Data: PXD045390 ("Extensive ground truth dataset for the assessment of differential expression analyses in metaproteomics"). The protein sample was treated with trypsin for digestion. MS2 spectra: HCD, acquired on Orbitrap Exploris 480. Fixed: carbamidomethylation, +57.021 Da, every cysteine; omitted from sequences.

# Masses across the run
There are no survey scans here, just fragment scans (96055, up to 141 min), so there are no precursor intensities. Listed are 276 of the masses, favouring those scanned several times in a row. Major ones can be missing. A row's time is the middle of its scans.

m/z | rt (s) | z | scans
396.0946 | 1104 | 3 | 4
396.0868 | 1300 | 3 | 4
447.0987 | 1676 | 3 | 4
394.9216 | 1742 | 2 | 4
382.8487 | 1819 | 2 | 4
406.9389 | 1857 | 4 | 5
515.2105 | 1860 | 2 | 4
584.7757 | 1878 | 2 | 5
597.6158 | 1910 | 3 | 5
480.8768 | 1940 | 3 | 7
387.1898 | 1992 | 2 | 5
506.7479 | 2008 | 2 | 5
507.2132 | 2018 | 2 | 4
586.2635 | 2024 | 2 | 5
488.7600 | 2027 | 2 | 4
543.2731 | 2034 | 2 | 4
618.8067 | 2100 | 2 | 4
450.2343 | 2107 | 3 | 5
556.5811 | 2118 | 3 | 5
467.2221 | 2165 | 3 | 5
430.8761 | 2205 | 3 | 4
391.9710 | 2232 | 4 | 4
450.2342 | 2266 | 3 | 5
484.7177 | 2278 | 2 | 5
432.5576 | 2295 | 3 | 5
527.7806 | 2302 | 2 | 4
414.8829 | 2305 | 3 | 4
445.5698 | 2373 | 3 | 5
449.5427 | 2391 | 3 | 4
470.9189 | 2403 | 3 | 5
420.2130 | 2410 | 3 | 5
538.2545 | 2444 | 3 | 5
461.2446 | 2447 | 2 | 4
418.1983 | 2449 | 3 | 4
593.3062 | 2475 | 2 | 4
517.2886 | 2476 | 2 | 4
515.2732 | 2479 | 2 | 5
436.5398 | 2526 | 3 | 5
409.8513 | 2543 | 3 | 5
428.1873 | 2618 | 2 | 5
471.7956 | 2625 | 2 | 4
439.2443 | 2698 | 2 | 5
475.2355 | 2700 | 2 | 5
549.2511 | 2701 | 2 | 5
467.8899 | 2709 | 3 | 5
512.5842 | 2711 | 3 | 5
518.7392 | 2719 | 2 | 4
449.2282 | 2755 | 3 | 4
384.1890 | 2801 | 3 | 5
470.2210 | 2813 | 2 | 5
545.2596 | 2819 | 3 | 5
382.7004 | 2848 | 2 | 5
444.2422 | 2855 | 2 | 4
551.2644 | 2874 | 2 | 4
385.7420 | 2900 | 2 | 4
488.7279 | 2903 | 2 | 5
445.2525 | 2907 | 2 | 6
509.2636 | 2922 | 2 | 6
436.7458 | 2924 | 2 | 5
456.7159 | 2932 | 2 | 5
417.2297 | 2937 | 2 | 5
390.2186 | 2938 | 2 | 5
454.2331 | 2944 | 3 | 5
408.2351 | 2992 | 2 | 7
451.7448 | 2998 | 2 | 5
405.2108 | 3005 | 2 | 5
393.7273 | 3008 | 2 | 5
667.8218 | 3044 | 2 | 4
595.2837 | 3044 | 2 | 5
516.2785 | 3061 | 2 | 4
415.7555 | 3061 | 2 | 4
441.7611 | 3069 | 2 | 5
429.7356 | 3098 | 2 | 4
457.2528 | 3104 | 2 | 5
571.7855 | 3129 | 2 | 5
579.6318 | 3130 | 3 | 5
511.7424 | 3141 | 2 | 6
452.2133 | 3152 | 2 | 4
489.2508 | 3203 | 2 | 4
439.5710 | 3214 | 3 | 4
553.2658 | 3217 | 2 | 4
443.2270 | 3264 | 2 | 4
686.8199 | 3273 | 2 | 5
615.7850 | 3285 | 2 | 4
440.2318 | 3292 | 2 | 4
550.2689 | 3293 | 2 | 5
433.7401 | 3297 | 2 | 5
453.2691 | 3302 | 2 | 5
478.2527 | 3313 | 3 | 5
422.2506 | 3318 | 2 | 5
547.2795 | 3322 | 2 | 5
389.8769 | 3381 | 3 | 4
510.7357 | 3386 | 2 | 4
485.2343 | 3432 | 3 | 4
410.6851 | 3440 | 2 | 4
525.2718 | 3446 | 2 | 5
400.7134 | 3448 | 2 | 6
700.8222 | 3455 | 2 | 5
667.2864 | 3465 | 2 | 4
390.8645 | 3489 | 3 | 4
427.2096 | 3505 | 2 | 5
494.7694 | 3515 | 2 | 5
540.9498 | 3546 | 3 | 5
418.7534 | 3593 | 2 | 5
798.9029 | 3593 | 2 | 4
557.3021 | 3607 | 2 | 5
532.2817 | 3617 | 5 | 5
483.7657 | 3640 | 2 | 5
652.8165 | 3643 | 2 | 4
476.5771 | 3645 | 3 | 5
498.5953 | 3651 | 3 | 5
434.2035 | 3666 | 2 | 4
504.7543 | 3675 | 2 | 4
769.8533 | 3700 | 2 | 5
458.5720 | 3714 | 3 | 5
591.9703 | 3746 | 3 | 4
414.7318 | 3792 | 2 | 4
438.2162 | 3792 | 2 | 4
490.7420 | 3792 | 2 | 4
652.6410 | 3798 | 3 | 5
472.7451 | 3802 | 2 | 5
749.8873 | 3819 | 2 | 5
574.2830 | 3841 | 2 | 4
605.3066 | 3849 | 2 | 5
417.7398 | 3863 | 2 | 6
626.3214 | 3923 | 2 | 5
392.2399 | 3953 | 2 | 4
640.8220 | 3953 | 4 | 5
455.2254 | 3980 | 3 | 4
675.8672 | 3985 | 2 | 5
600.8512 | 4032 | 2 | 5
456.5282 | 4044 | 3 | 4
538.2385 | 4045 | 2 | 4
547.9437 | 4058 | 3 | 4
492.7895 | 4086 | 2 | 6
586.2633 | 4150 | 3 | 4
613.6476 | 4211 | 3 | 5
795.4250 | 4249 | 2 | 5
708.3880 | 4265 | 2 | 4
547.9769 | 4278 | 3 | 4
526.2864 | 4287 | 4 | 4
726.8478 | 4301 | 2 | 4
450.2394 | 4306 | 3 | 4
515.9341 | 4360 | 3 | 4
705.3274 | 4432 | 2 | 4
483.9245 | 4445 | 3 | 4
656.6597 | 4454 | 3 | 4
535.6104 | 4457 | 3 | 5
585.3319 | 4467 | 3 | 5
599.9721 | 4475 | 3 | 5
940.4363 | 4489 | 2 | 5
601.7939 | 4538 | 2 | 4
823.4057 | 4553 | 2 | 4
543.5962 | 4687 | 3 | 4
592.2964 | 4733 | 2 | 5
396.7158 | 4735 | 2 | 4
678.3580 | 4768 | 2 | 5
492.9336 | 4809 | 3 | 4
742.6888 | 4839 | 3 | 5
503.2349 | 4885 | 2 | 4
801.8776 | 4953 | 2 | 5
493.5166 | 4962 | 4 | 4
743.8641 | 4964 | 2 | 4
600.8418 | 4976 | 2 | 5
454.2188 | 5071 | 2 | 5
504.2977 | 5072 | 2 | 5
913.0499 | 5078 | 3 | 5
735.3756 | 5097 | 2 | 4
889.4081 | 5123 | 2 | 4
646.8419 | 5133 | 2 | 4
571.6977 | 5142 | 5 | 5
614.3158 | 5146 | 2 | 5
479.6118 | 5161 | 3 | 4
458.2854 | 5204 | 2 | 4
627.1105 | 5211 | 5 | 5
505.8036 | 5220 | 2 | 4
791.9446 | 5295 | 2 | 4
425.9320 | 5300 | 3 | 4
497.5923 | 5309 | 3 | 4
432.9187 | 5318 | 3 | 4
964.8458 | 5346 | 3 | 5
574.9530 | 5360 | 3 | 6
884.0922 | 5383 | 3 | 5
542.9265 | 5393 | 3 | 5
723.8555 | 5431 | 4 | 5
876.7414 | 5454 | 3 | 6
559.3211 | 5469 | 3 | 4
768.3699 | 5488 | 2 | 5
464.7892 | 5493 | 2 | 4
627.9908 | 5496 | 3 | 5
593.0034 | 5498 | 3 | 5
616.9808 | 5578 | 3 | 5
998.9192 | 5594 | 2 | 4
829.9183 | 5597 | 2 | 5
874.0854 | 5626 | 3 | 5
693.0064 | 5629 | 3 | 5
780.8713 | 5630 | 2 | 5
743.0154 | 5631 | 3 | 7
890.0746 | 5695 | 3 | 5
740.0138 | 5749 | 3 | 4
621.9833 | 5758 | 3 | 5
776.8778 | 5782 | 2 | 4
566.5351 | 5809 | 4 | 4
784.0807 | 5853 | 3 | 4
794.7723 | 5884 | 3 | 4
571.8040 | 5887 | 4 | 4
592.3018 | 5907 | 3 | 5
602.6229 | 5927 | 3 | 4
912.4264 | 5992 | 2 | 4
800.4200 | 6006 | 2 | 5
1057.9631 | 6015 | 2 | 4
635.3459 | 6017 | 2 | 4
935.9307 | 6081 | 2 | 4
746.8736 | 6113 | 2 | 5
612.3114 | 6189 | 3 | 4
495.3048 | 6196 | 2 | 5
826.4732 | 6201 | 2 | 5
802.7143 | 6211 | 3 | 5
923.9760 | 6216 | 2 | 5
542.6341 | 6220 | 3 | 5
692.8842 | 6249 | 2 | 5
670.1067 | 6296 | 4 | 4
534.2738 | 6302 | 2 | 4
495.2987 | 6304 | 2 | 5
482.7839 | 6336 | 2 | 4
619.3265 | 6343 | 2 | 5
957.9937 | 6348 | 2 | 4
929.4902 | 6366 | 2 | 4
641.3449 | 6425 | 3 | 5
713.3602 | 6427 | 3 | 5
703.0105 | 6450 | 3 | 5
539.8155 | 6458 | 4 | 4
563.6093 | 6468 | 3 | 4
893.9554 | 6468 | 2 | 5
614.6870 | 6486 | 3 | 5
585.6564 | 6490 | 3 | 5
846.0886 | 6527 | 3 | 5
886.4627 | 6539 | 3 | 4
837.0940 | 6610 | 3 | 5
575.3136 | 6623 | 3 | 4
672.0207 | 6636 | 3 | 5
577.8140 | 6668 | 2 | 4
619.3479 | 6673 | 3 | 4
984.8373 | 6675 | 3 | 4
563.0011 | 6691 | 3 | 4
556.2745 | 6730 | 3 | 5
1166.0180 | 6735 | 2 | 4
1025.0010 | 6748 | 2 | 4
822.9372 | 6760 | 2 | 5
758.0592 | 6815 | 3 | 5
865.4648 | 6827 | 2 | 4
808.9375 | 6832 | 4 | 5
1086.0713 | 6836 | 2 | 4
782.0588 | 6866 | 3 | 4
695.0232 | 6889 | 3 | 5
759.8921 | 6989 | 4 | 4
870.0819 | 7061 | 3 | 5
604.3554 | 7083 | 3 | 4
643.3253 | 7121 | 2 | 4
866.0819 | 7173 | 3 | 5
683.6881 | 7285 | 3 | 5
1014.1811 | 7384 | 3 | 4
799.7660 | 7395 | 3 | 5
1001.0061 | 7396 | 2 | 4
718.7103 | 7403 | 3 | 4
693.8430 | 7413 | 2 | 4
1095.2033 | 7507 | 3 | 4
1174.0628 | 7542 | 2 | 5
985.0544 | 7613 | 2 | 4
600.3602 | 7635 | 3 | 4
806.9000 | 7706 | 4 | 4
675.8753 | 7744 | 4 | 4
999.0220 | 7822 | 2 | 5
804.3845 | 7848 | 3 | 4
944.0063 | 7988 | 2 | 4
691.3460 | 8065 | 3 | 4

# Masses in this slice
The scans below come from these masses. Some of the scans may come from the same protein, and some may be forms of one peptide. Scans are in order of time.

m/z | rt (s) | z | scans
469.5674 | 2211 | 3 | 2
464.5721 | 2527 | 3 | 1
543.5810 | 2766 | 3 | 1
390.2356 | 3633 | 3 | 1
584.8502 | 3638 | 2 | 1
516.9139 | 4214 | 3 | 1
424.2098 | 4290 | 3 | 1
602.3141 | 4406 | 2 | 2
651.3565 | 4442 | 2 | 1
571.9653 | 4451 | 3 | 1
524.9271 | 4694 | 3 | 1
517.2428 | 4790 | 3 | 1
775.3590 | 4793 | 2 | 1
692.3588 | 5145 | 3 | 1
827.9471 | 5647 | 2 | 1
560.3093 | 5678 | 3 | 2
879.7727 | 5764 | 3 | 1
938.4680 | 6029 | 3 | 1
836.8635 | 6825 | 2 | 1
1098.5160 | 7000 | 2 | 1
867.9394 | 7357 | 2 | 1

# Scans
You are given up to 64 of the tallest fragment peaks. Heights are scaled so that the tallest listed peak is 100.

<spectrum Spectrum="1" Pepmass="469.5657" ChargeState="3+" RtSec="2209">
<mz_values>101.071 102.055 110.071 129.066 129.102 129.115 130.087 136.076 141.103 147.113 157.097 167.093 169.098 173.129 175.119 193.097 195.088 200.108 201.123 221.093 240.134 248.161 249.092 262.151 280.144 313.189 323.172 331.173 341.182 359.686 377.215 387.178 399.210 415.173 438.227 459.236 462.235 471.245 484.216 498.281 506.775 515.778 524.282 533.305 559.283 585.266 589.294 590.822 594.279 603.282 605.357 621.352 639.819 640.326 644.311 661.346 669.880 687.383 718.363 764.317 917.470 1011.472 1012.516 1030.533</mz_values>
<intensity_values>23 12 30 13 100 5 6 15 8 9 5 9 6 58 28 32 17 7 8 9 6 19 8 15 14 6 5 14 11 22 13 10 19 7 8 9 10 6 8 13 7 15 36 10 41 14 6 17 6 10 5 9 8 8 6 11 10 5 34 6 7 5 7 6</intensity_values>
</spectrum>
Peptide matches:
1. GATM(ox)LTEKPAESR (0.90)
From: VOC domain-containing protein (RL0672, Q1MLI7, Rhizobium johnstonii)
Assignments:
m/z 101.071: a2
m/z 102.055: imm(E)
m/z 129.066: b2
m/z 129.115: imm(R)
m/z 175.119: y1
m/z 262.151: y2
m/z 280.144: y5^2+
m/z 459.236: y8^2+
m/z 462.235: y4
m/z 506.775: y9-H2O^2+
m/z 515.778: y9^2+
m/z 559.283: y5
m/z 589.294: y10^2+
m/z 639.819: y11^2+
m/z 640.326: y11^2+ isotope
m/z 687.383: y6
m/z 917.470: y8
m/z 1030.533: y9

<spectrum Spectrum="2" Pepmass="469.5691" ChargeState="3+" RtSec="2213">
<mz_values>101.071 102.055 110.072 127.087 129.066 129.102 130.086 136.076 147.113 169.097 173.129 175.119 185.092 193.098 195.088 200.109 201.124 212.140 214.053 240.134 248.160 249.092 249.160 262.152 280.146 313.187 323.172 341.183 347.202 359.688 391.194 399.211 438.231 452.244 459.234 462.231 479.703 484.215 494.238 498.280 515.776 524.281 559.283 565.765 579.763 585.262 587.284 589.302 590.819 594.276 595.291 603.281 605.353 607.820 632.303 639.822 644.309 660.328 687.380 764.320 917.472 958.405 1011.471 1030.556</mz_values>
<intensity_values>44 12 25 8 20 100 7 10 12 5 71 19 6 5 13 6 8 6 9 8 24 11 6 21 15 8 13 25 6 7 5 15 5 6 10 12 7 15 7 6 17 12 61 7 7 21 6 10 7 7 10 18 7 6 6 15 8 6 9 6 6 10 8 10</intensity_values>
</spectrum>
Same precursor as scan 1 and at about the same time. Shared peaks include that scan's y5^2+, y6, y8, y8^2+, y9, y9^2+, y10^2+ and y11^2+.
Peptide matches:
1. GATM(ox)LTEKPAESR (0.99)
From: VOC domain-containing protein (RL0672, Q1MLI7, Rhizobium johnstonii)
Assignments:
m/z 101.071: a2
m/z 102.055: imm(E)
m/z 129.066: b2
m/z 175.119: y1
m/z 262.152: y2
m/z 280.146: y5^2+
m/z 391.194: y3
m/z 459.234: y8^2+
m/z 462.231: y4
m/z 515.776: y9^2+
m/z 559.283: y5
m/z 589.302: y10^2+
m/z 607.820: y11-CH4SO^2+
m/z 639.822: y11^2+
m/z 687.380: y6
m/z 917.472: y8
m/z 1030.556: y9

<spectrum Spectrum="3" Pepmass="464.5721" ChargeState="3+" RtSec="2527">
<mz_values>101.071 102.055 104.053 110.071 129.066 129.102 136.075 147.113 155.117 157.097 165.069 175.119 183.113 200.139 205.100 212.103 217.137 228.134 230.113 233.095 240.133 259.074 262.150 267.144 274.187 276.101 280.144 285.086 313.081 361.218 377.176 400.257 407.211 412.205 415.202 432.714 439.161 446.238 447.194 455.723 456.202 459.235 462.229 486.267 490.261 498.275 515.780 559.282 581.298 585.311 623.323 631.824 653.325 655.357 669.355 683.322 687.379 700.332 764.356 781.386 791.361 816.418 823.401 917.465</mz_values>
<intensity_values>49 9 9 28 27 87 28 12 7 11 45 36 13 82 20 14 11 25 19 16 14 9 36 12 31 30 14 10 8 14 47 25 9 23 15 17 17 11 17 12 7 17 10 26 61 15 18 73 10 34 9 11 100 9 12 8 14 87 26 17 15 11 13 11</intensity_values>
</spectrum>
Peptide matches:
1. GATMLTEKPAESR with an M+1 precursor (0.99)
From: VOC domain-containing protein (RL0672, Q1MLI7, Rhizobium johnstonii)
Assignments:
m/z 101.071: a2
m/z 102.055: imm(E)
m/z 104.053: imm(M)
m/z 129.066: b2
m/z 175.119: y1
m/z 212.103: b3-H2O
m/z 230.113: b3
m/z 262.150: y2
m/z 280.144: y5^2+
m/z 459.235: y8^2+
m/z 462.229: y4
m/z 515.780: y9^2+
m/z 559.282: y5
m/z 581.298: y10^2+
m/z 631.824: y11^2+
m/z 687.379: y6
m/z 816.418: y7
m/z 917.465: y8

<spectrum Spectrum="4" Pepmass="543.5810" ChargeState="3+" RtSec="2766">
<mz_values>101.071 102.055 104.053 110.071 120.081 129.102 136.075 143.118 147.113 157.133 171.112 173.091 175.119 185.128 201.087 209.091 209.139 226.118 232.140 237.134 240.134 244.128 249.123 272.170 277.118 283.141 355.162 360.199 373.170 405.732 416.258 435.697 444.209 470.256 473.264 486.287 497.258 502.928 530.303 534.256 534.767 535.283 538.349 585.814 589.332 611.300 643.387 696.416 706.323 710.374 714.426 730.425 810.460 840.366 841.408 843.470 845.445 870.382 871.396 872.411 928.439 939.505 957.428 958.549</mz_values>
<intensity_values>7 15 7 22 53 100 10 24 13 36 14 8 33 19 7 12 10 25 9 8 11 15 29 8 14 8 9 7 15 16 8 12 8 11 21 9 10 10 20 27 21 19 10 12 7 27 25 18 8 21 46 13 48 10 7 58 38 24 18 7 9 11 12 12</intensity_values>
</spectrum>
Peptide matches:
1. ALEATDASPTNMHDR (0.90)
From: VOC domain-containing protein (RL0672, Q1MLI7, Rhizobium johnstonii)
Assignments:
m/z 102.055: imm(E)
m/z 104.053: imm(M)
m/z 110.071: imm(H)
m/z 157.133: a2
m/z 175.119: y1
m/z 185.128: b2
m/z 435.697: y7^2+
m/z 870.382: y7
m/z 957.428: y8
Further peaks fit a co-eluting peptide: VAEKPGQLSSDESMVNAHNR, charge 4, m/z 543.01; its peaks: b2 171.112, y4 497.258, y5 611.300, y7 841.408, y8 928.439

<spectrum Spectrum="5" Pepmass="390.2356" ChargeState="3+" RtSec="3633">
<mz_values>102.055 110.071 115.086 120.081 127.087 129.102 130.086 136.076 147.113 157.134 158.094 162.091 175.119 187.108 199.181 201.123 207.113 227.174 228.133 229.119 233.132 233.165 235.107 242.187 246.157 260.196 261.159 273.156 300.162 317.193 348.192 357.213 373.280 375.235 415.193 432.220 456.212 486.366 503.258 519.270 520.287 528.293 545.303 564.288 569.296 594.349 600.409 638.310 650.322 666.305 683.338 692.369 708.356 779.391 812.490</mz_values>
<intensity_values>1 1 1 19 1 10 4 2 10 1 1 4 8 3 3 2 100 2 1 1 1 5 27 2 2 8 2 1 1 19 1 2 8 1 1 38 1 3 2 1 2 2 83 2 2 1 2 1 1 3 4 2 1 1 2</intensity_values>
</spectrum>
Peptide matches:
1. LKDPDNIILK (0.90)
From: VOC domain-containing protein (RL0672, Q1MLI7, Rhizobium johnstonii)
Assignments:
m/z 129.102: y1-H2O
m/z 130.086: y1-NH3
m/z 147.113: y1
m/z 242.187: b2
m/z 260.196: y2
m/z 357.213: b3
m/z 373.280: y3
m/z 486.366: y4
m/z 569.296: b5
m/z 600.409: y5
m/z 666.305: b6-NH3
m/z 683.338: b6
m/z 779.391: b7-NH3
m/z 812.490: y7

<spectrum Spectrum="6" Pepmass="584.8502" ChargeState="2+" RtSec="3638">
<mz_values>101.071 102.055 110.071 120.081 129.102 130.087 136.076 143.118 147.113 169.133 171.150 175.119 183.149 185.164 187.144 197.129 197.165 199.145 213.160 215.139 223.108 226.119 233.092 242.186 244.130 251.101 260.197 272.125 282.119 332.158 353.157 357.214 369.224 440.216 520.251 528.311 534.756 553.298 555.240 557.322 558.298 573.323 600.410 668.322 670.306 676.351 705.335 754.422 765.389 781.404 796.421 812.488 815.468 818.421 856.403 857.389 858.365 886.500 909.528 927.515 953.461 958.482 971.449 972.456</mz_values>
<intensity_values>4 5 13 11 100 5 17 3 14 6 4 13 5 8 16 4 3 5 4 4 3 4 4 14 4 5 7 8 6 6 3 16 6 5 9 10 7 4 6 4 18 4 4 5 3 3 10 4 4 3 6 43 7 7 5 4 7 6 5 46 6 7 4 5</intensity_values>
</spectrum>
The same neutral mass as scan 5, in a different charge state and at about the same time. Shared peaks include scan 5's b2, b3, y1, y2, y5 and y7.
Peptide matches:
1. LKDPDNIILK (0.99)
From: VOC domain-containing protein (RL0672, Q1MLI7, Rhizobium johnstonii)
Assignments:
m/z 129.102: y1-H2O
m/z 130.087: y1-NH3
m/z 147.113: y1
m/z 242.186: b2
m/z 260.197: y2
m/z 357.214: b3
m/z 440.216: int PDNI
m/z 528.311: y9^2+
m/z 553.298: int PDNII
m/z 600.410: y5
m/z 796.421: b7
m/z 812.488: y7
m/z 927.515: y8

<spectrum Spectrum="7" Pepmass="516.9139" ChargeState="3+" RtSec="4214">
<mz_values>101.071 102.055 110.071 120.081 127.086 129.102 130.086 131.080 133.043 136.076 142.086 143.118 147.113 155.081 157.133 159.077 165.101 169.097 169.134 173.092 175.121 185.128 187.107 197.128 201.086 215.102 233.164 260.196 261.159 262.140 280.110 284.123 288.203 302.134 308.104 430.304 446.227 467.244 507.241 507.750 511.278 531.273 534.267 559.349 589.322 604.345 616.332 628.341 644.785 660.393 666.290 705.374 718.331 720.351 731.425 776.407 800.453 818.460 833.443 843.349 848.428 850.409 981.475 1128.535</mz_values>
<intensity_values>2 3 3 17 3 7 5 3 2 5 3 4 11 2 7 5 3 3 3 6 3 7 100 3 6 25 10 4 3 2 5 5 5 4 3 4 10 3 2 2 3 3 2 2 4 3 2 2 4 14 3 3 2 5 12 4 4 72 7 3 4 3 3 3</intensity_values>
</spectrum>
Peptide matches:
1. IFCFGNGHGLPSDK (0.99)
From: Polyphosphate kinase (ppk, Q1MIW6, Rhizobium johnstonii)
Assignments:
m/z 110.071: imm(H)
m/z 120.081: imm(F)
m/z 129.102: y1-H2O
m/z 130.086: y1-NH3
m/z 133.043: imm(C(cam))
m/z 147.113: y1
m/z 215.102: y4-NH3^2+
m/z 233.164: a2
m/z 261.159: b2
m/z 262.140: y2
m/z 446.227: y4
m/z 616.332: y6
m/z 644.785: y12^2+
m/z 718.331: y13^2+
m/z 981.475: y10
m/z 1128.535: y11
Further peaks fit a co-eluting peptide: DVSATEGILK, charge 2, m/z 516.78; its peaks: y2 260.196, b3 302.134, y4 430.304, y5 559.349, y6 660.393, y7 731.425, y8 818.460

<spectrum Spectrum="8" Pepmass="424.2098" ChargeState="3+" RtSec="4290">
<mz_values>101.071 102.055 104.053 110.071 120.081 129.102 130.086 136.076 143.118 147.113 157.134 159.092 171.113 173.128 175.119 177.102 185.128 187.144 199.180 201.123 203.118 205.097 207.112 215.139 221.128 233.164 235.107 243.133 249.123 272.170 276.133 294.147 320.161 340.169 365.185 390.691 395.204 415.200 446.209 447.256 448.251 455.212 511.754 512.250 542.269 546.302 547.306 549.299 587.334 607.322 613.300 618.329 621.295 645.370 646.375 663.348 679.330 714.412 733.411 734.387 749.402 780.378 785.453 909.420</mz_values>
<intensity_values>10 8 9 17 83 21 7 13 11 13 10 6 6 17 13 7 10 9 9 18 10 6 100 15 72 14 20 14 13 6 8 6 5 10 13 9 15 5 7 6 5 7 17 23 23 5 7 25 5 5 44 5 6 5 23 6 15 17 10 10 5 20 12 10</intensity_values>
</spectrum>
Peptide matches:
1. TFLETHFGYR (0.99)
From: VOC domain-containing protein (RL0672, Q1MLI7, Rhizobium johnstonii)
Assignments:
m/z 102.055: imm(E)
m/z 110.071: imm(H)
m/z 120.081: imm(F)
m/z 136.076: imm(Y)
m/z 175.119: y1
m/z 221.128: a2
m/z 249.123: b2
m/z 340.169: y5^2+
m/z 365.185: b6^2+
m/z 390.691: y6^2+
m/z 395.204: y3
m/z 446.209: y7-H2O^2+
m/z 455.212: y7^2+
m/z 511.754: y8^2+
m/z 542.269: y4
m/z 679.330: y5
m/z 780.378: y6
m/z 909.420: y7

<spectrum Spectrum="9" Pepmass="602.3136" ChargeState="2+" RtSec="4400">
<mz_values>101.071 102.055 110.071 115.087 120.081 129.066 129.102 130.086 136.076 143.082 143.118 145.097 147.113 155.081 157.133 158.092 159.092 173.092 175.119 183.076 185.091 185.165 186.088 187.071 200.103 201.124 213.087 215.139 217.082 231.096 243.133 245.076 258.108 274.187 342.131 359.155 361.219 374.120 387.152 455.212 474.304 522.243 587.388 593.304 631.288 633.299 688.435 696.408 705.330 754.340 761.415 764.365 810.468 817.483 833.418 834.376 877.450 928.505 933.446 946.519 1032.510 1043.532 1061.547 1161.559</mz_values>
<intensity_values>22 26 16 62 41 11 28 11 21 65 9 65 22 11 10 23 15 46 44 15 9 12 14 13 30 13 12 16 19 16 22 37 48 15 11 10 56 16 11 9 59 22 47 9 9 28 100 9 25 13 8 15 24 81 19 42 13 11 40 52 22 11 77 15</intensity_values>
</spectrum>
Peptide matches:
1. AADEETLLSVR (0.99)
From: VOC domain-containing protein (RL0672, Q1MLI7, Rhizobium johnstonii)
Assignments:
m/z 102.055: imm(E)
m/z 115.087: a2
m/z 143.082: b2
m/z 158.092: y1-NH3
m/z 175.119: y1
m/z 187.071: int AD
m/z 201.124: int LS
m/z 213.087: int ET-H2O
m/z 215.139: int TL
m/z 217.082: int DE-CO
m/z 231.096: int ET
m/z 245.076: int DE
m/z 258.108: b3
m/z 274.187: y2
m/z 359.155: a4
m/z 361.219: y3
m/z 374.120: int DEE
m/z 387.152: b4
m/z 474.304: y4
m/z 587.388: y5
m/z 593.304: parent-H2O^2+
m/z 688.435: y6
m/z 817.483: y7
m/z 928.505: y8-H2O
m/z 946.519: y8
m/z 1043.532: y9-H2O
m/z 1061.547: y9

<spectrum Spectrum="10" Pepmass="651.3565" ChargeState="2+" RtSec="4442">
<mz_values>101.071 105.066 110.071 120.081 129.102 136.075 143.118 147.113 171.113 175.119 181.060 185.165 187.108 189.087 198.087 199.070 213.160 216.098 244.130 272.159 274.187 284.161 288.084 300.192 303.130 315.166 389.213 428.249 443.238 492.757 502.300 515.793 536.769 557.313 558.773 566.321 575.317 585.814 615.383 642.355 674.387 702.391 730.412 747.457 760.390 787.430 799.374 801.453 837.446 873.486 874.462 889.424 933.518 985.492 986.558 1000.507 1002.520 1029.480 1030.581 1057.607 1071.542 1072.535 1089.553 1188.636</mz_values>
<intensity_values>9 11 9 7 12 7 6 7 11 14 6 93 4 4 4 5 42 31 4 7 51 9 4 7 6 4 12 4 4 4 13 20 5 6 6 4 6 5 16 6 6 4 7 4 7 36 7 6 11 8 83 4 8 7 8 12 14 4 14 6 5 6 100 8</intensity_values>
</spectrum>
Peptide matches:
1. LVSQSGDIIDVR (0.99)
From: VOC domain-containing protein (RL0672, Q1MLI7, Rhizobium johnstonii)
Assignments:
m/z 101.071: imm(Q)
m/z 175.119: y1
m/z 185.165: a2
m/z 187.108: int VS
m/z 198.087: int SQ-H2O
m/z 213.160: b2
m/z 216.098: int SQ
m/z 274.187: y2
m/z 300.192: b3
m/z 303.130: int SQS
m/z 315.166: int VSQ
m/z 389.213: y3
m/z 428.249: b4
m/z 492.757: y9-H2O^2+
m/z 502.300: y4
m/z 536.769: y10-NH3^2+
m/z 585.814: y11-H2O^2+
m/z 615.383: y5
m/z 642.355: parent-H2O^2+
m/z 730.412: y6
m/z 787.430: y7
m/z 874.462: y8
m/z 985.492: y9-NH3
m/z 1002.520: y9
m/z 1071.542: y10-H2O
m/z 1072.535: y10-NH3
m/z 1089.553: y10
Further peaks fit a co-eluting peptide: STIYYVSLNNK, charge 2, m/z 651.34; its peaks: y1 147.113, b2 189.087, y5 575.317, y6 674.387, y7 837.446, y8 1000.507

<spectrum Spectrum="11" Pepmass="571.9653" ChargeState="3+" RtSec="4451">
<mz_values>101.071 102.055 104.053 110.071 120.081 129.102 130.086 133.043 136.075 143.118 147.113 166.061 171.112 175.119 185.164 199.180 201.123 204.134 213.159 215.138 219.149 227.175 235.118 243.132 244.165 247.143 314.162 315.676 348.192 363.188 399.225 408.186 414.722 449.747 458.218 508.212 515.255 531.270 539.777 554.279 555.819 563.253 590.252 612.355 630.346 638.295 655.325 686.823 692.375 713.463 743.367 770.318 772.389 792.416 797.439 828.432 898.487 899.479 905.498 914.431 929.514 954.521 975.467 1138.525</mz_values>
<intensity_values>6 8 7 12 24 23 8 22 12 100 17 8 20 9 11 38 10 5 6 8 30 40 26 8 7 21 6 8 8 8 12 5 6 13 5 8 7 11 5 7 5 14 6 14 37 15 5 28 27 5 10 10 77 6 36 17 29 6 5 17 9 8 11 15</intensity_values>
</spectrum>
Peptide matches:
1. GICCLRPQVPGLSEK (0.99)
From: Polyphosphate kinase (ppk, Q1MIW6, Rhizobium johnstonii)
Assignments:
m/z 101.071: imm(Q)
m/z 102.055: imm(E)
m/z 129.102: y1-H2O
m/z 130.086: y1-NH3
m/z 133.043: imm(C(cam))
m/z 143.118: a2
m/z 147.113: y1
m/z 171.112: b2
m/z 315.676: y6^2+
m/z 363.188: y3
m/z 555.819: y10^2+
m/z 590.252: int CCLR
m/z 612.355: y11^2+
m/z 630.346: y6
m/z 692.375: y12^2+
m/z 772.389: y13^2+
m/z 954.521: y9

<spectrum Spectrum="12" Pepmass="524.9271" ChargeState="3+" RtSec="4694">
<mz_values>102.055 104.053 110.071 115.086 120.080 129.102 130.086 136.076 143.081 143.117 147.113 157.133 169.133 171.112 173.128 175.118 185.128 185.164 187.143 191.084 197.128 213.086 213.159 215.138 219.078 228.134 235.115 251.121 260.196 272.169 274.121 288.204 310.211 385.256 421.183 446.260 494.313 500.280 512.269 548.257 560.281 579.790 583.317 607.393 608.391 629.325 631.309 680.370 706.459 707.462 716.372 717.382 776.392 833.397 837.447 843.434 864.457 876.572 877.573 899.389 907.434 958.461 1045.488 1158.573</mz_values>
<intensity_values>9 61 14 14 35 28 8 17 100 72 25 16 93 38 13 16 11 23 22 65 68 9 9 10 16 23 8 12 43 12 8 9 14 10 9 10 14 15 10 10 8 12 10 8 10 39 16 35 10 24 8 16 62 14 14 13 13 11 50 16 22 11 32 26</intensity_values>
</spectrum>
Peptide matches:
1. SMPVLSDYPHADLK (0.99)
From: VOC domain-containing protein (RL0672, Q1MLI7, Rhizobium johnstonii)
Assignments:
m/z 104.053: imm(M)
m/z 110.071: imm(H)
m/z 129.102: y1-H2O
m/z 130.086: y1-NH3
m/z 136.076: imm(Y)
m/z 147.113: y1
m/z 191.084: a2
m/z 219.078: b2
m/z 260.196: y2
m/z 310.211: int PVL
m/z 421.183: int PHAD
m/z 446.260: y4
m/z 512.269: int PVLSD
m/z 579.790: y10^2+
m/z 583.317: y5
m/z 629.325: y11^2+
m/z 680.370: y6
m/z 843.434: y7
m/z 958.461: y8
m/z 1045.488: y9
m/z 1158.573: y10
Further peaks fit a co-eluting peptide: AAMFEDLPR, charge 2, m/z 525.25; its peaks: b2 143.081, y1 175.118, y2 272.169, b3 274.121, y3 385.256, y4 500.280, y6 776.392, y7 907.434

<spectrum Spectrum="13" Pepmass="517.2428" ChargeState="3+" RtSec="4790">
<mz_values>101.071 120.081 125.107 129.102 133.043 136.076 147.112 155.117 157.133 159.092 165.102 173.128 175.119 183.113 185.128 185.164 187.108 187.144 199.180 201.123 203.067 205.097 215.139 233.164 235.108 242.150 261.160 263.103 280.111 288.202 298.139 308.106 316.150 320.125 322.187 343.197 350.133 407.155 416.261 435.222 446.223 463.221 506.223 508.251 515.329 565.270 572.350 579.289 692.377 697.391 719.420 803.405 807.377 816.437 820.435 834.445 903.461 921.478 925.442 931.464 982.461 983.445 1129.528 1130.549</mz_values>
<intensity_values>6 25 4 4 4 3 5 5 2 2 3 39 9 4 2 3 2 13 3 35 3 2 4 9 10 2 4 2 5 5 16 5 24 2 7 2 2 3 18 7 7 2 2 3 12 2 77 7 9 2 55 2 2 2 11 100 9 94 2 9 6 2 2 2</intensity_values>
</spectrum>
Against scan 7, this peptide measures about 0.99 Da heavier. Recurring here: scan 7's b2, y1 and y4. Shifted by that mass: scan 7's y10 to 982.461, y11 to 1129.528.
Peptide matches:
1. IFCFGN(deam)GHGLPSDK (0.65)
2. anything else (0.35)
From: Polyphosphate kinase (ppk, Q1MIW6, Rhizobium johnstonii), if the peptide is right
Assignments:
m/z 120.081: imm(F)
m/z 129.102: y1-H2O
m/z 133.043: imm(C(cam))
m/z 147.112: y1
m/z 233.164: a2
m/z 261.160: b2
m/z 446.223: y4
m/z 463.221: y9^2+
m/z 565.270: y11^2+
m/z 925.442: y9
m/z 982.461: y10
m/z 1129.528: y11

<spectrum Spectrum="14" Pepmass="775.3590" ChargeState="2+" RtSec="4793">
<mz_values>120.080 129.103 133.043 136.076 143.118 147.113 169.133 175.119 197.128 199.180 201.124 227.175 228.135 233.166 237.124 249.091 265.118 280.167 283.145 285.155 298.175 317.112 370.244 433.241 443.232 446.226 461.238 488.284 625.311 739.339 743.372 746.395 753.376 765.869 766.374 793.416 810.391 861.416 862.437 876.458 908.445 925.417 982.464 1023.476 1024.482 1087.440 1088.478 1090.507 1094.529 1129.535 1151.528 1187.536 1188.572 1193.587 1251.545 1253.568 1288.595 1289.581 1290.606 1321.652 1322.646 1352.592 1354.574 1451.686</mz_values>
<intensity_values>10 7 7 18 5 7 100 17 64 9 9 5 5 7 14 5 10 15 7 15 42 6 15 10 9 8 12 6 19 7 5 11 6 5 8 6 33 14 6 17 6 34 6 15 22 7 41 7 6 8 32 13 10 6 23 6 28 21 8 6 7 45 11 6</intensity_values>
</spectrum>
Compared with scan 7, the neutral mass is about 0.98 Da heavier. The peaks in common include that scan's y1 and y4. Moved by the same mass: that scan's y10 to 982.464, y11 to 1129.535.
Peptide matches:
1. IFCFGN(deam)GHGLPSDK (0.70)
2. anything else (0.30)
From: Polyphosphate kinase (ppk, Q1MIW6, Rhizobium johnstonii), if the peptide is right
Assignments:
m/z 120.080: imm(F)
m/z 129.103: y1-H2O
m/z 133.043: imm(C(cam))
m/z 147.113: y1
m/z 233.166: a2
m/z 446.226: y4
m/z 982.464: y10
m/z 1129.535: y11
m/z 1288.595: b12
m/z 1289.581: y12

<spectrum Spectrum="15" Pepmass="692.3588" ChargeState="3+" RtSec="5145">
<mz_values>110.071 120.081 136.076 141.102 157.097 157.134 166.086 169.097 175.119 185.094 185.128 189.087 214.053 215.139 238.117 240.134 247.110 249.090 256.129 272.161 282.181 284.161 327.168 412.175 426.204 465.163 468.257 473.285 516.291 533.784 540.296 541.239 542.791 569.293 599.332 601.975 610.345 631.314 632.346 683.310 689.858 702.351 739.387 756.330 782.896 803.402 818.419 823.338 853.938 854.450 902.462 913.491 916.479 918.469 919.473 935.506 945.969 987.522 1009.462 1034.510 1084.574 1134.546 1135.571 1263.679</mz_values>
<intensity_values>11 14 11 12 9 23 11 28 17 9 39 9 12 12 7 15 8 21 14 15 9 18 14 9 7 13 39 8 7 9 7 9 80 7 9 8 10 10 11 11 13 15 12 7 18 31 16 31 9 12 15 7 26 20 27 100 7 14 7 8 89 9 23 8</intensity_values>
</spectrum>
Peptide matches:
1. LASPAAWDGASIPVEHAVQR (0.99)
From: VOC domain-containing protein (RL0672, Q1MLI7, Rhizobium johnstonii)
Assignments:
m/z 110.071: imm(H)
m/z 157.134: a2
m/z 175.119: y1
m/z 185.128: b2
m/z 238.117: int ASP-H2O
m/z 240.134: int PAA
m/z 256.129: int ASP
m/z 272.161: b3
m/z 327.168: int ASPA
m/z 468.257: y8^2+
m/z 473.285: y4
m/z 516.291: y9-NH3^2+
m/z 541.239: int PAAWD
m/z 601.975: y17^3+
m/z 610.345: y5
m/z 632.346: y12^2+
m/z 689.858: y13^2+
m/z 739.387: y6
m/z 782.896: y14^2+
m/z 818.419: y15^2+
m/z 853.938: y16^2+
m/z 902.462: y17^2+
m/z 918.469: y8-NH3
m/z 935.506: y8
m/z 945.969: y18^2+
m/z 1263.679: y12

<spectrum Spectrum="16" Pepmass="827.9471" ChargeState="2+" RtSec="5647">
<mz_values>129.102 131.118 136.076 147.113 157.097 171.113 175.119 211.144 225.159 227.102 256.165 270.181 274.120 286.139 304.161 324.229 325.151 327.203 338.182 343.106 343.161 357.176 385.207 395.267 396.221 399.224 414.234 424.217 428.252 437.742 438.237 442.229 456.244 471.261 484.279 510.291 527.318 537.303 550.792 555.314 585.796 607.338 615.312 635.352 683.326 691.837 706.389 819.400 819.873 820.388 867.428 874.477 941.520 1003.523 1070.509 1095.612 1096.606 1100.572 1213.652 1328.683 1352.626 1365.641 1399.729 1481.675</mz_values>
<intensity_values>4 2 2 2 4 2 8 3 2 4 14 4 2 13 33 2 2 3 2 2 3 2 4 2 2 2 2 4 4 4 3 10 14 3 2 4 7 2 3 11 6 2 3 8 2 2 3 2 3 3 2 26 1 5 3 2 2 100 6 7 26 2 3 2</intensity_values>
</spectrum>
Peptide matches:
1. GVVADLPEPAAPTVYR (0.50)
2. GVVADIPEPAAPTVYR (0.50)
From: Uncharacterized protein (A4A59_01410, A0A154IMA0, Rhizobium leguminosarum)
Assignments (best match):
m/z 129.102: a2
m/z 136.076: imm(Y)
m/z 157.097: b2
m/z 171.113: int VA
m/z 175.119: y1
m/z 211.144: int LP
m/z 227.102: int PE
m/z 256.165: b3
m/z 270.181: int VVA
m/z 286.139: int VAD
m/z 327.203: b4
m/z 338.182: y2
m/z 385.207: int VVAD
m/z 399.224: int VADL
m/z 414.234: a5
m/z 424.217: b5-H2O
m/z 437.742: y8^2+
m/z 438.237: int PAAPT
m/z 442.229: b5
m/z 527.318: a6
m/z 537.303: b6-H2O
m/z 550.792: y10^2+
m/z 555.314: b6
m/z 607.338: y11^2+
m/z 635.352: y5
m/z 706.389: y6
m/z 874.477: y8
m/z 1003.523: y9
m/z 1100.572: y10
m/z 1213.652: y11
m/z 1328.683: y12
m/z 1399.729: y13

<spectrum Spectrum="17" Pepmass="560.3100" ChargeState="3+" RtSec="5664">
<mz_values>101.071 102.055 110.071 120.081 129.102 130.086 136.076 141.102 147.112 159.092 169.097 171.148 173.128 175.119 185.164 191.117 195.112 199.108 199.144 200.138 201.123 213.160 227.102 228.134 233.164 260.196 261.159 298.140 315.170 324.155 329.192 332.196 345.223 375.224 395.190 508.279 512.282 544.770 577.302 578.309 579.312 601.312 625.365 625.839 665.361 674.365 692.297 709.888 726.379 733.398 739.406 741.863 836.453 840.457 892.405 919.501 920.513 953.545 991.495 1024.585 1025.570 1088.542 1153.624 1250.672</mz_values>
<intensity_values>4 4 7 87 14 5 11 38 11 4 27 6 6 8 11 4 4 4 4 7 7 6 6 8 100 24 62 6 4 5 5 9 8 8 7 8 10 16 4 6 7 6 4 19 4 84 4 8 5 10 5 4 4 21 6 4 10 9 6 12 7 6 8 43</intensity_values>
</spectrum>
Peptide matches:
1. LFAPPEAITNLHDLK (0.99)
From: VOC domain-containing protein (RL0672, Q1MLI7, Rhizobium johnstonii)
Assignments:
m/z 102.055: imm(E)
m/z 110.071: imm(H)
m/z 120.081: imm(F)
m/z 129.102: y1-H2O
m/z 130.086: y1-NH3
m/z 141.102: int AP-CO
m/z 147.112: y1
m/z 169.097: int AP
m/z 195.112: int PP
m/z 199.108: int PE-CO
m/z 200.138: int NL-CO
m/z 227.102: int PE
m/z 228.134: int NL
m/z 233.164: a2
m/z 260.196: y2
m/z 261.159: b2
m/z 298.140: int PEA
m/z 324.155: int PPE
m/z 332.196: b3
m/z 375.224: y3
m/z 395.190: int APPE
m/z 508.279: int PPEAI
m/z 512.282: y4
m/z 625.365: y5
m/z 625.839: y11^2+
m/z 665.361: y12-H2O^2+
m/z 674.365: y12^2+
m/z 709.888: y13^2+
m/z 726.379: b7
m/z 739.406: y6
m/z 840.457: y7
m/z 953.545: y8
m/z 1024.585: y9
m/z 1153.624: y10
m/z 1250.672: y11

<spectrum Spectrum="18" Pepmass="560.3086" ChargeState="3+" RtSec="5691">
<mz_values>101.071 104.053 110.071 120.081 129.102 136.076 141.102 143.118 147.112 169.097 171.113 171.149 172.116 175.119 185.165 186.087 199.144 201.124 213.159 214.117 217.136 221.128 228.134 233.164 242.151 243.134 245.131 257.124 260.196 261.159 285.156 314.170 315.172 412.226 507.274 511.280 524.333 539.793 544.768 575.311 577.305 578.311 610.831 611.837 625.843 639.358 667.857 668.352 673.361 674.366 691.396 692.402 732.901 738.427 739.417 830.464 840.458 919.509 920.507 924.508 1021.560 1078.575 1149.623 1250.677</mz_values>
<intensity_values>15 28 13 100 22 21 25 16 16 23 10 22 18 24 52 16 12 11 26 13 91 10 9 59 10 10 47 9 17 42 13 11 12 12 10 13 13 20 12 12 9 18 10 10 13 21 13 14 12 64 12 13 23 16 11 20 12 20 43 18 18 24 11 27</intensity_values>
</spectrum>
Same precursor as scan 17 and at about the same time. Shared peaks include that scan's b2, y1, y2, y6, y7, y11, y11^2+ and y12^2+.
Peptide matches:
1. LFAPPEAITNLHDLK (0.99)
From: VOC domain-containing protein (RL0672, Q1MLI7, Rhizobium johnstonii)
Assignments:
m/z 110.071: imm(H)
m/z 120.081: imm(F)
m/z 129.102: y1-H2O
m/z 147.112: y1
m/z 233.164: a2
m/z 260.196: y2
m/z 261.159: b2
m/z 314.170: int EAI
m/z 412.226: y7-NH3^2+
m/z 577.305: y10^2+
m/z 625.843: y11^2+
m/z 674.366: y12^2+
m/z 739.417: y6
m/z 840.458: y7
m/z 1149.623: b11-H2O
m/z 1250.677: y11
Further peaks fit a co-eluting peptide: MLVNAAGPWVDHVIR, charge 3, m/z 559.97; its peaks: y1 175.119, b2 245.131, y4 524.333, y5 639.358, y6 738.427, y7 924.508, y8 1021.560, y9 1078.575

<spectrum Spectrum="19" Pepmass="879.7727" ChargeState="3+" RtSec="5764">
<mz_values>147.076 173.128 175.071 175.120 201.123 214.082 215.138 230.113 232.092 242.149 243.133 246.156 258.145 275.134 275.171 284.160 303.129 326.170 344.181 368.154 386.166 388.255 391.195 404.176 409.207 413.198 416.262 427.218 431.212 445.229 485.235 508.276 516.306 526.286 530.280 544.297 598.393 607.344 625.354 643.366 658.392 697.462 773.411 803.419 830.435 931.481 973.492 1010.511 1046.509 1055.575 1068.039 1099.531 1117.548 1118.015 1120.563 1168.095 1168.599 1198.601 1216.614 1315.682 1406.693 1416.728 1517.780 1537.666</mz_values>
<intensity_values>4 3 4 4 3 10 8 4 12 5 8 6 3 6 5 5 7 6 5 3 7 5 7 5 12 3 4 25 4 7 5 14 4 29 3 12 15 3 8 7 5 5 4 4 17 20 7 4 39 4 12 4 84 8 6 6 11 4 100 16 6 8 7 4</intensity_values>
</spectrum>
Peptide matches:
1. SSGATVDSDVIAGGHDLGDADVPIIQK (0.90)
From: VOC domain-containing protein (RL0672, Q1MLI7, Rhizobium johnstonii)
Assignments:
m/z 147.076: a2
m/z 175.071: b2
m/z 214.082: b3-H2O
m/z 230.113: int GAT
m/z 232.092: b3
m/z 242.149: int IAG
m/z 258.145: y2-NH3
m/z 275.134: a4
m/z 275.171: y2
m/z 303.129: b4
m/z 386.166: b5-H2O
m/z 388.255: y3
m/z 404.176: b5
m/z 485.235: b6-H2O
m/z 598.393: y5
m/z 697.462: y6
m/z 803.419: y16^2+
m/z 1010.511: y20^2+
m/z 1055.575: y10
m/z 1068.039: y21^2+
m/z 1168.095: y23^2+
m/z 1168.599: y23^2+ isotope
Further peaks fit a co-eluting peptide: EITTVVADTGDIEAVAR, charge 2, m/z 880.46; its peaks: y1 175.120, b2 243.133, y2 246.156, b3 344.181, y4 416.262, b4 445.229, b5 544.297, b6 643.366, y6 658.392, y7 773.411, y8 830.435, y9 931.481, y10 1046.509, y11 1117.548, y12 1216.614, y13 1315.682, y14 1416.728, y15 1517.780

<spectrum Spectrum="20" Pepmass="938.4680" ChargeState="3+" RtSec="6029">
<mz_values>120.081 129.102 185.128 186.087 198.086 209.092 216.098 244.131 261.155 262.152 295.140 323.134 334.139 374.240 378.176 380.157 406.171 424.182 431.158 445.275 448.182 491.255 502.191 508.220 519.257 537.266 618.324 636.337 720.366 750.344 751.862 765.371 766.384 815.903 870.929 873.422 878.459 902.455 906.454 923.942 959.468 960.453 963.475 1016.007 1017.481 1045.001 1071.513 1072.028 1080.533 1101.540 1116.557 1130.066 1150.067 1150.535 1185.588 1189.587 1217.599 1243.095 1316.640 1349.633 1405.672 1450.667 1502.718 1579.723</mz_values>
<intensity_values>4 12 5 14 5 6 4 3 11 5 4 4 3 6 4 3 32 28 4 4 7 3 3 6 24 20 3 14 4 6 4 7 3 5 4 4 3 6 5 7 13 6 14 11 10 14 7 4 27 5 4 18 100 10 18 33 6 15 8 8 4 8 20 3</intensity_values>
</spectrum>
Peptide matches:
1. EPGGTLVELATDKPGMTVDEEQAALGGK (0.99)
From: VOC domain-containing protein (RL0672, Q1MLI7, Rhizobium johnstonii)
Assignments:
m/z 129.102: y1-H2O
m/z 198.086: int GGT-H2O
m/z 209.092: b2-H2O
m/z 216.098: int GGT
m/z 244.131: y3-NH3
m/z 261.155: y3
m/z 323.134: b4-H2O
m/z 374.240: y4
m/z 424.182: b5-H2O
m/z 445.275: y5
m/z 537.266: b6-H2O
m/z 636.337: b7-H2O
m/z 751.862: y15^2+
m/z 765.371: b8-H2O
m/z 815.903: y16^2+
m/z 873.422: y17^2+
m/z 878.459: b9-H2O
m/z 902.455: y9
m/z 923.942: y18^2+
m/z 959.468: y19^2+
m/z 1016.007: y20^2+
m/z 1017.481: y10
m/z 1071.513: y21-H2O^2+
m/z 1072.028: y21-NH3^2+
m/z 1080.533: y21^2+
m/z 1116.557: y11
m/z 1130.066: y22^2+
m/z 1217.599: y12
m/z 1405.672: y14
m/z 1502.718: y15
Further peaks fit a co-eluting peptide: LAIETCPEGSVLVMDSR, charge 2, m/z 938.96; its peaks: b2 185.128, y2 262.152, y4 508.220, y6 720.366, y11 1189.587, y13 1450.667

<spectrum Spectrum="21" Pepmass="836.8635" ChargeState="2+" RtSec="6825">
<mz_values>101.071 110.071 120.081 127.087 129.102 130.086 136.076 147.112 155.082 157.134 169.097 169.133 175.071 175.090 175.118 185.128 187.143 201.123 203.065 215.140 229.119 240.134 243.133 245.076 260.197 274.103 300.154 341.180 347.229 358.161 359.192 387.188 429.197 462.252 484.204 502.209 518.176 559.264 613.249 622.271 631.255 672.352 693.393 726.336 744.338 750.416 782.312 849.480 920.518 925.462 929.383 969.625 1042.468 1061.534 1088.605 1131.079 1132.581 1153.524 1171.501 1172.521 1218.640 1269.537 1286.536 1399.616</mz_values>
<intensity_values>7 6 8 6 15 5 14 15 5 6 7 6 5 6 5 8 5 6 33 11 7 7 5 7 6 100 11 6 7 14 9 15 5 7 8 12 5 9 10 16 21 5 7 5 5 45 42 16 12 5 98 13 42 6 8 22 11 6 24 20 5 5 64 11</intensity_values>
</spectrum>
Peptide matches:
1. SDALDEIFCCDSLK (0.99)
From: Uncharacterized protein (A4A59_01410, A0A154IMA0, Rhizobium leguminosarum)
Assignments:
m/z 120.081: imm(F)
m/z 129.102: y1-H2O
m/z 130.086: y1-NH3
m/z 147.112: y1
m/z 157.134: int AL-CO
m/z 175.071: a2
m/z 185.128: int AL
m/z 201.123: int SL
m/z 203.065: b2
m/z 215.140: int EI-CO
m/z 229.119: int LD
m/z 243.133: int EI
m/z 245.076: int DE
m/z 260.197: y2
m/z 274.103: b3
m/z 300.154: int DAL
m/z 347.229: y3
m/z 358.161: int LDE
m/z 359.192: a4
m/z 387.188: b4
m/z 429.197: int ALDE
m/z 462.252: y4
m/z 484.204: b5-H2O
m/z 502.209: b5
m/z 613.249: b6-H2O
m/z 631.255: b6
m/z 744.338: b7
m/z 782.312: y6
m/z 929.383: y7
m/z 1042.468: y8
m/z 1171.501: y9
m/z 1286.536: y10
m/z 1399.616: y11

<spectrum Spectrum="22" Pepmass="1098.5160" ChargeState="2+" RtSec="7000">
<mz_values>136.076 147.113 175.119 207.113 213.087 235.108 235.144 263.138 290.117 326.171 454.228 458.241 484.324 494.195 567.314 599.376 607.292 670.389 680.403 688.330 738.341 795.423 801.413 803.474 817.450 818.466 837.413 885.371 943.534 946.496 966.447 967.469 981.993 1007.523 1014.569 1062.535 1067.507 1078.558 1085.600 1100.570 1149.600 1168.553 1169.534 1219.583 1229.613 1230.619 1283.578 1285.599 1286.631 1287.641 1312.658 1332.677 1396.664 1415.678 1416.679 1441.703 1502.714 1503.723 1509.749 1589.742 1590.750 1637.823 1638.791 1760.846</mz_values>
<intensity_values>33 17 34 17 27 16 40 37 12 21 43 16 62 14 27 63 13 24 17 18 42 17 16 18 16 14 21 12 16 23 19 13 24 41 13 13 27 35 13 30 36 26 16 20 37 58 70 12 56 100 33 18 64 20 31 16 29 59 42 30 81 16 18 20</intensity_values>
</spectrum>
Peptide matches:
1. AMSFGLSSEGPADEFGEPVLR (0.99)
From: VOC domain-containing protein (RL0672, Q1MLI7, Rhizobium johnstonii)
Assignments:
m/z 175.119: y1
m/z 290.117: b3
m/z 484.324: y4
m/z 607.292: b6
m/z 670.389: y6
m/z 817.450: y7
m/z 946.496: y8
m/z 1229.613: y11
m/z 1286.631: y12
m/z 1415.678: y13
m/z 1416.679: y13 isotope
m/z 1502.714: y14
m/z 1589.742: y15
Further peaks fit a co-eluting peptide: YVEGGSYEYAAGM(ox)GFPELIK, charge 2, m/z 1099.01; its peaks: y1 147.113, b2 263.138, y5 599.376, y9 1007.523, y10 1078.558, y11 1149.600, y12 1312.658, y13 1441.703

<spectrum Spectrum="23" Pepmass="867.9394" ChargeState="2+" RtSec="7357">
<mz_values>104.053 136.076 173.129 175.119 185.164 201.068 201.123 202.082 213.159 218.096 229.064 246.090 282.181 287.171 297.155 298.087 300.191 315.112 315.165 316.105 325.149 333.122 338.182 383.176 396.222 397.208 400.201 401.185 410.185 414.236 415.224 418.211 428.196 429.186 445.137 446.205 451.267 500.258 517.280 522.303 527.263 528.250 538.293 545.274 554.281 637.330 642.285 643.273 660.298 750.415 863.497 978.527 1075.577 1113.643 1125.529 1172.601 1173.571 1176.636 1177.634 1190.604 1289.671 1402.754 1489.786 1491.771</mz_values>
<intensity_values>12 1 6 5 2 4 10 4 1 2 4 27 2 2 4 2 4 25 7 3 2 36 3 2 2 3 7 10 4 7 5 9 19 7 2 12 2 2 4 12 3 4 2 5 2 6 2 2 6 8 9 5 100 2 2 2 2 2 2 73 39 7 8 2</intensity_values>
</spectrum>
Peptide matches:
1. MNSLVDPDIIDALYR (0.99)
From: Polyphosphate kinase (ppk, Q1MIW6, Rhizobium johnstonii)
Assignments:
m/z 104.053: imm(M)
m/z 136.076: imm(Y)
m/z 173.129: int SL-CO
m/z 175.119: y1
m/z 185.164: int LV-CO
m/z 201.123: int SL
m/z 202.082: int NS
m/z 213.159: int LV
m/z 218.096: a2
m/z 229.064: b2-NH3
m/z 246.090: b2
m/z 282.181: int SLV-H2O
m/z 297.155: int NSL-H2O
m/z 300.191: int SLV
m/z 315.112: b3-H2O
m/z 315.165: int NSL
m/z 333.122: b3
m/z 338.182: y2
m/z 414.236: int NSLV
m/z 418.211: a4
m/z 428.196: b4-H2O
m/z 446.205: b4
m/z 451.267: y3
m/z 517.280: a5
m/z 522.303: y4
m/z 527.263: b5-H2O
m/z 528.250: b5-NH3
m/z 538.293: y9^2+
m/z 545.274: b5
m/z 554.281: int PDIID
m/z 637.330: y5
m/z 642.285: b6-H2O
m/z 643.273: b6-NH3
m/z 660.298: b6
m/z 750.415: y6
m/z 863.497: y7
m/z 978.527: y8
m/z 1075.577: y9
m/z 1172.601: y10-H2O
m/z 1173.571: y10-NH3
m/z 1190.604: y10
m/z 1289.671: y11
m/z 1402.754: y12
m/z 1489.786: y13

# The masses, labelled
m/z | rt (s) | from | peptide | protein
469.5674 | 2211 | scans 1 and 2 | GATM(ox)LTEKPAESR | VOC domain-containing protein (Q1MLI7)
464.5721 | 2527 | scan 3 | GATMLTEKPAESR with an M+1 precursor | VOC domain-containing protein (Q1MLI7)
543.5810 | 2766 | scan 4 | ALEATDASPTNMHDR | VOC domain-containing protein (Q1MLI7)
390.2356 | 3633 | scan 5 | LKDPDNIILK | VOC domain-containing protein (Q1MLI7)
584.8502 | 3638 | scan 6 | LKDPDNIILK | VOC domain-containing protein (Q1MLI7)
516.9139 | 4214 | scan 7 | IFCFGNGHGLPSDK | ppk
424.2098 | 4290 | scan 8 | TFLETHFGYR | VOC domain-containing protein (Q1MLI7)
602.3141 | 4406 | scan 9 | AADEETLLSVR | VOC domain-containing protein (Q1MLI7)
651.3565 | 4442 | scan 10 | LVSQSGDIIDVR | VOC domain-containing protein (Q1MLI7)
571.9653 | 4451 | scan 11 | GICCLRPQVPGLSEK | ppk
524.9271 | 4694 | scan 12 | SMPVLSDYPHADLK | VOC domain-containing protein (Q1MLI7)
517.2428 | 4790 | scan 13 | IFCFGN(deam)GHGLPSDK (uncertain) | ppk, if the peptide is right
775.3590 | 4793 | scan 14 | IFCFGN(deam)GHGLPSDK (uncertain) | ppk, if the peptide is right
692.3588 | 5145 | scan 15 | LASPAAWDGASIPVEHAVQR | VOC domain-containing protein (Q1MLI7)
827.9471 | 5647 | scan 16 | GVVADLPEPAAPTVYR (I or L uncertain) | Uncharacterized protein (A0A154IMA0)
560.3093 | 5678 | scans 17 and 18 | LFAPPEAITNLHDLK | VOC domain-containing protein (Q1MLI7)
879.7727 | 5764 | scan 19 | SSGATVDSDVIAGGHDLGDADVPIIQK | VOC domain-containing protein (Q1MLI7)
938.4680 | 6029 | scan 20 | EPGGTLVELATDKPGMTVDEEQAALGGK | VOC domain-containing protein (Q1MLI7)
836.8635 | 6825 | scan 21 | SDALDEIFCCDSLK | Uncharacterized protein (A0A154IMA0)
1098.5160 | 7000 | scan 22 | AMSFGLSSEGPADEFGEPVLR | VOC domain-containing protein (Q1MLI7)
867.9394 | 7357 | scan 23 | MNSLVDPDIIDALYR | ppk

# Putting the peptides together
- Scans 1, 2, 3, 4, 5, 6, 8, 9, 10, 12, 15, 17, 18, 19, 20 and 22: 12 peptides of VOC domain-containing protein (RL0672, Q1MLI7, Rhizobium johnstonii). These scans cover residues 95-125, 132-151, 154-176, 187-198, 220-230, 232-246, 256-298, 445-458 and 485-511 of its 518 residues.
- Scans 7, 11 and 23: 3 peptides of Polyphosphate kinase (ppk, Q1MIW6, Rhizobium johnstonii). These scans cover residues 556-570, 584-598 and 614-627 of its 734 residues. Scans 13 and 14 may belong here too.
- Scans 16 and 21: 2 peptides of Uncharacterized protein (A4A59_01410, A0A154IMA0, Rhizobium leguminosarum). These scans cover residues 2-31 of its 79 residues.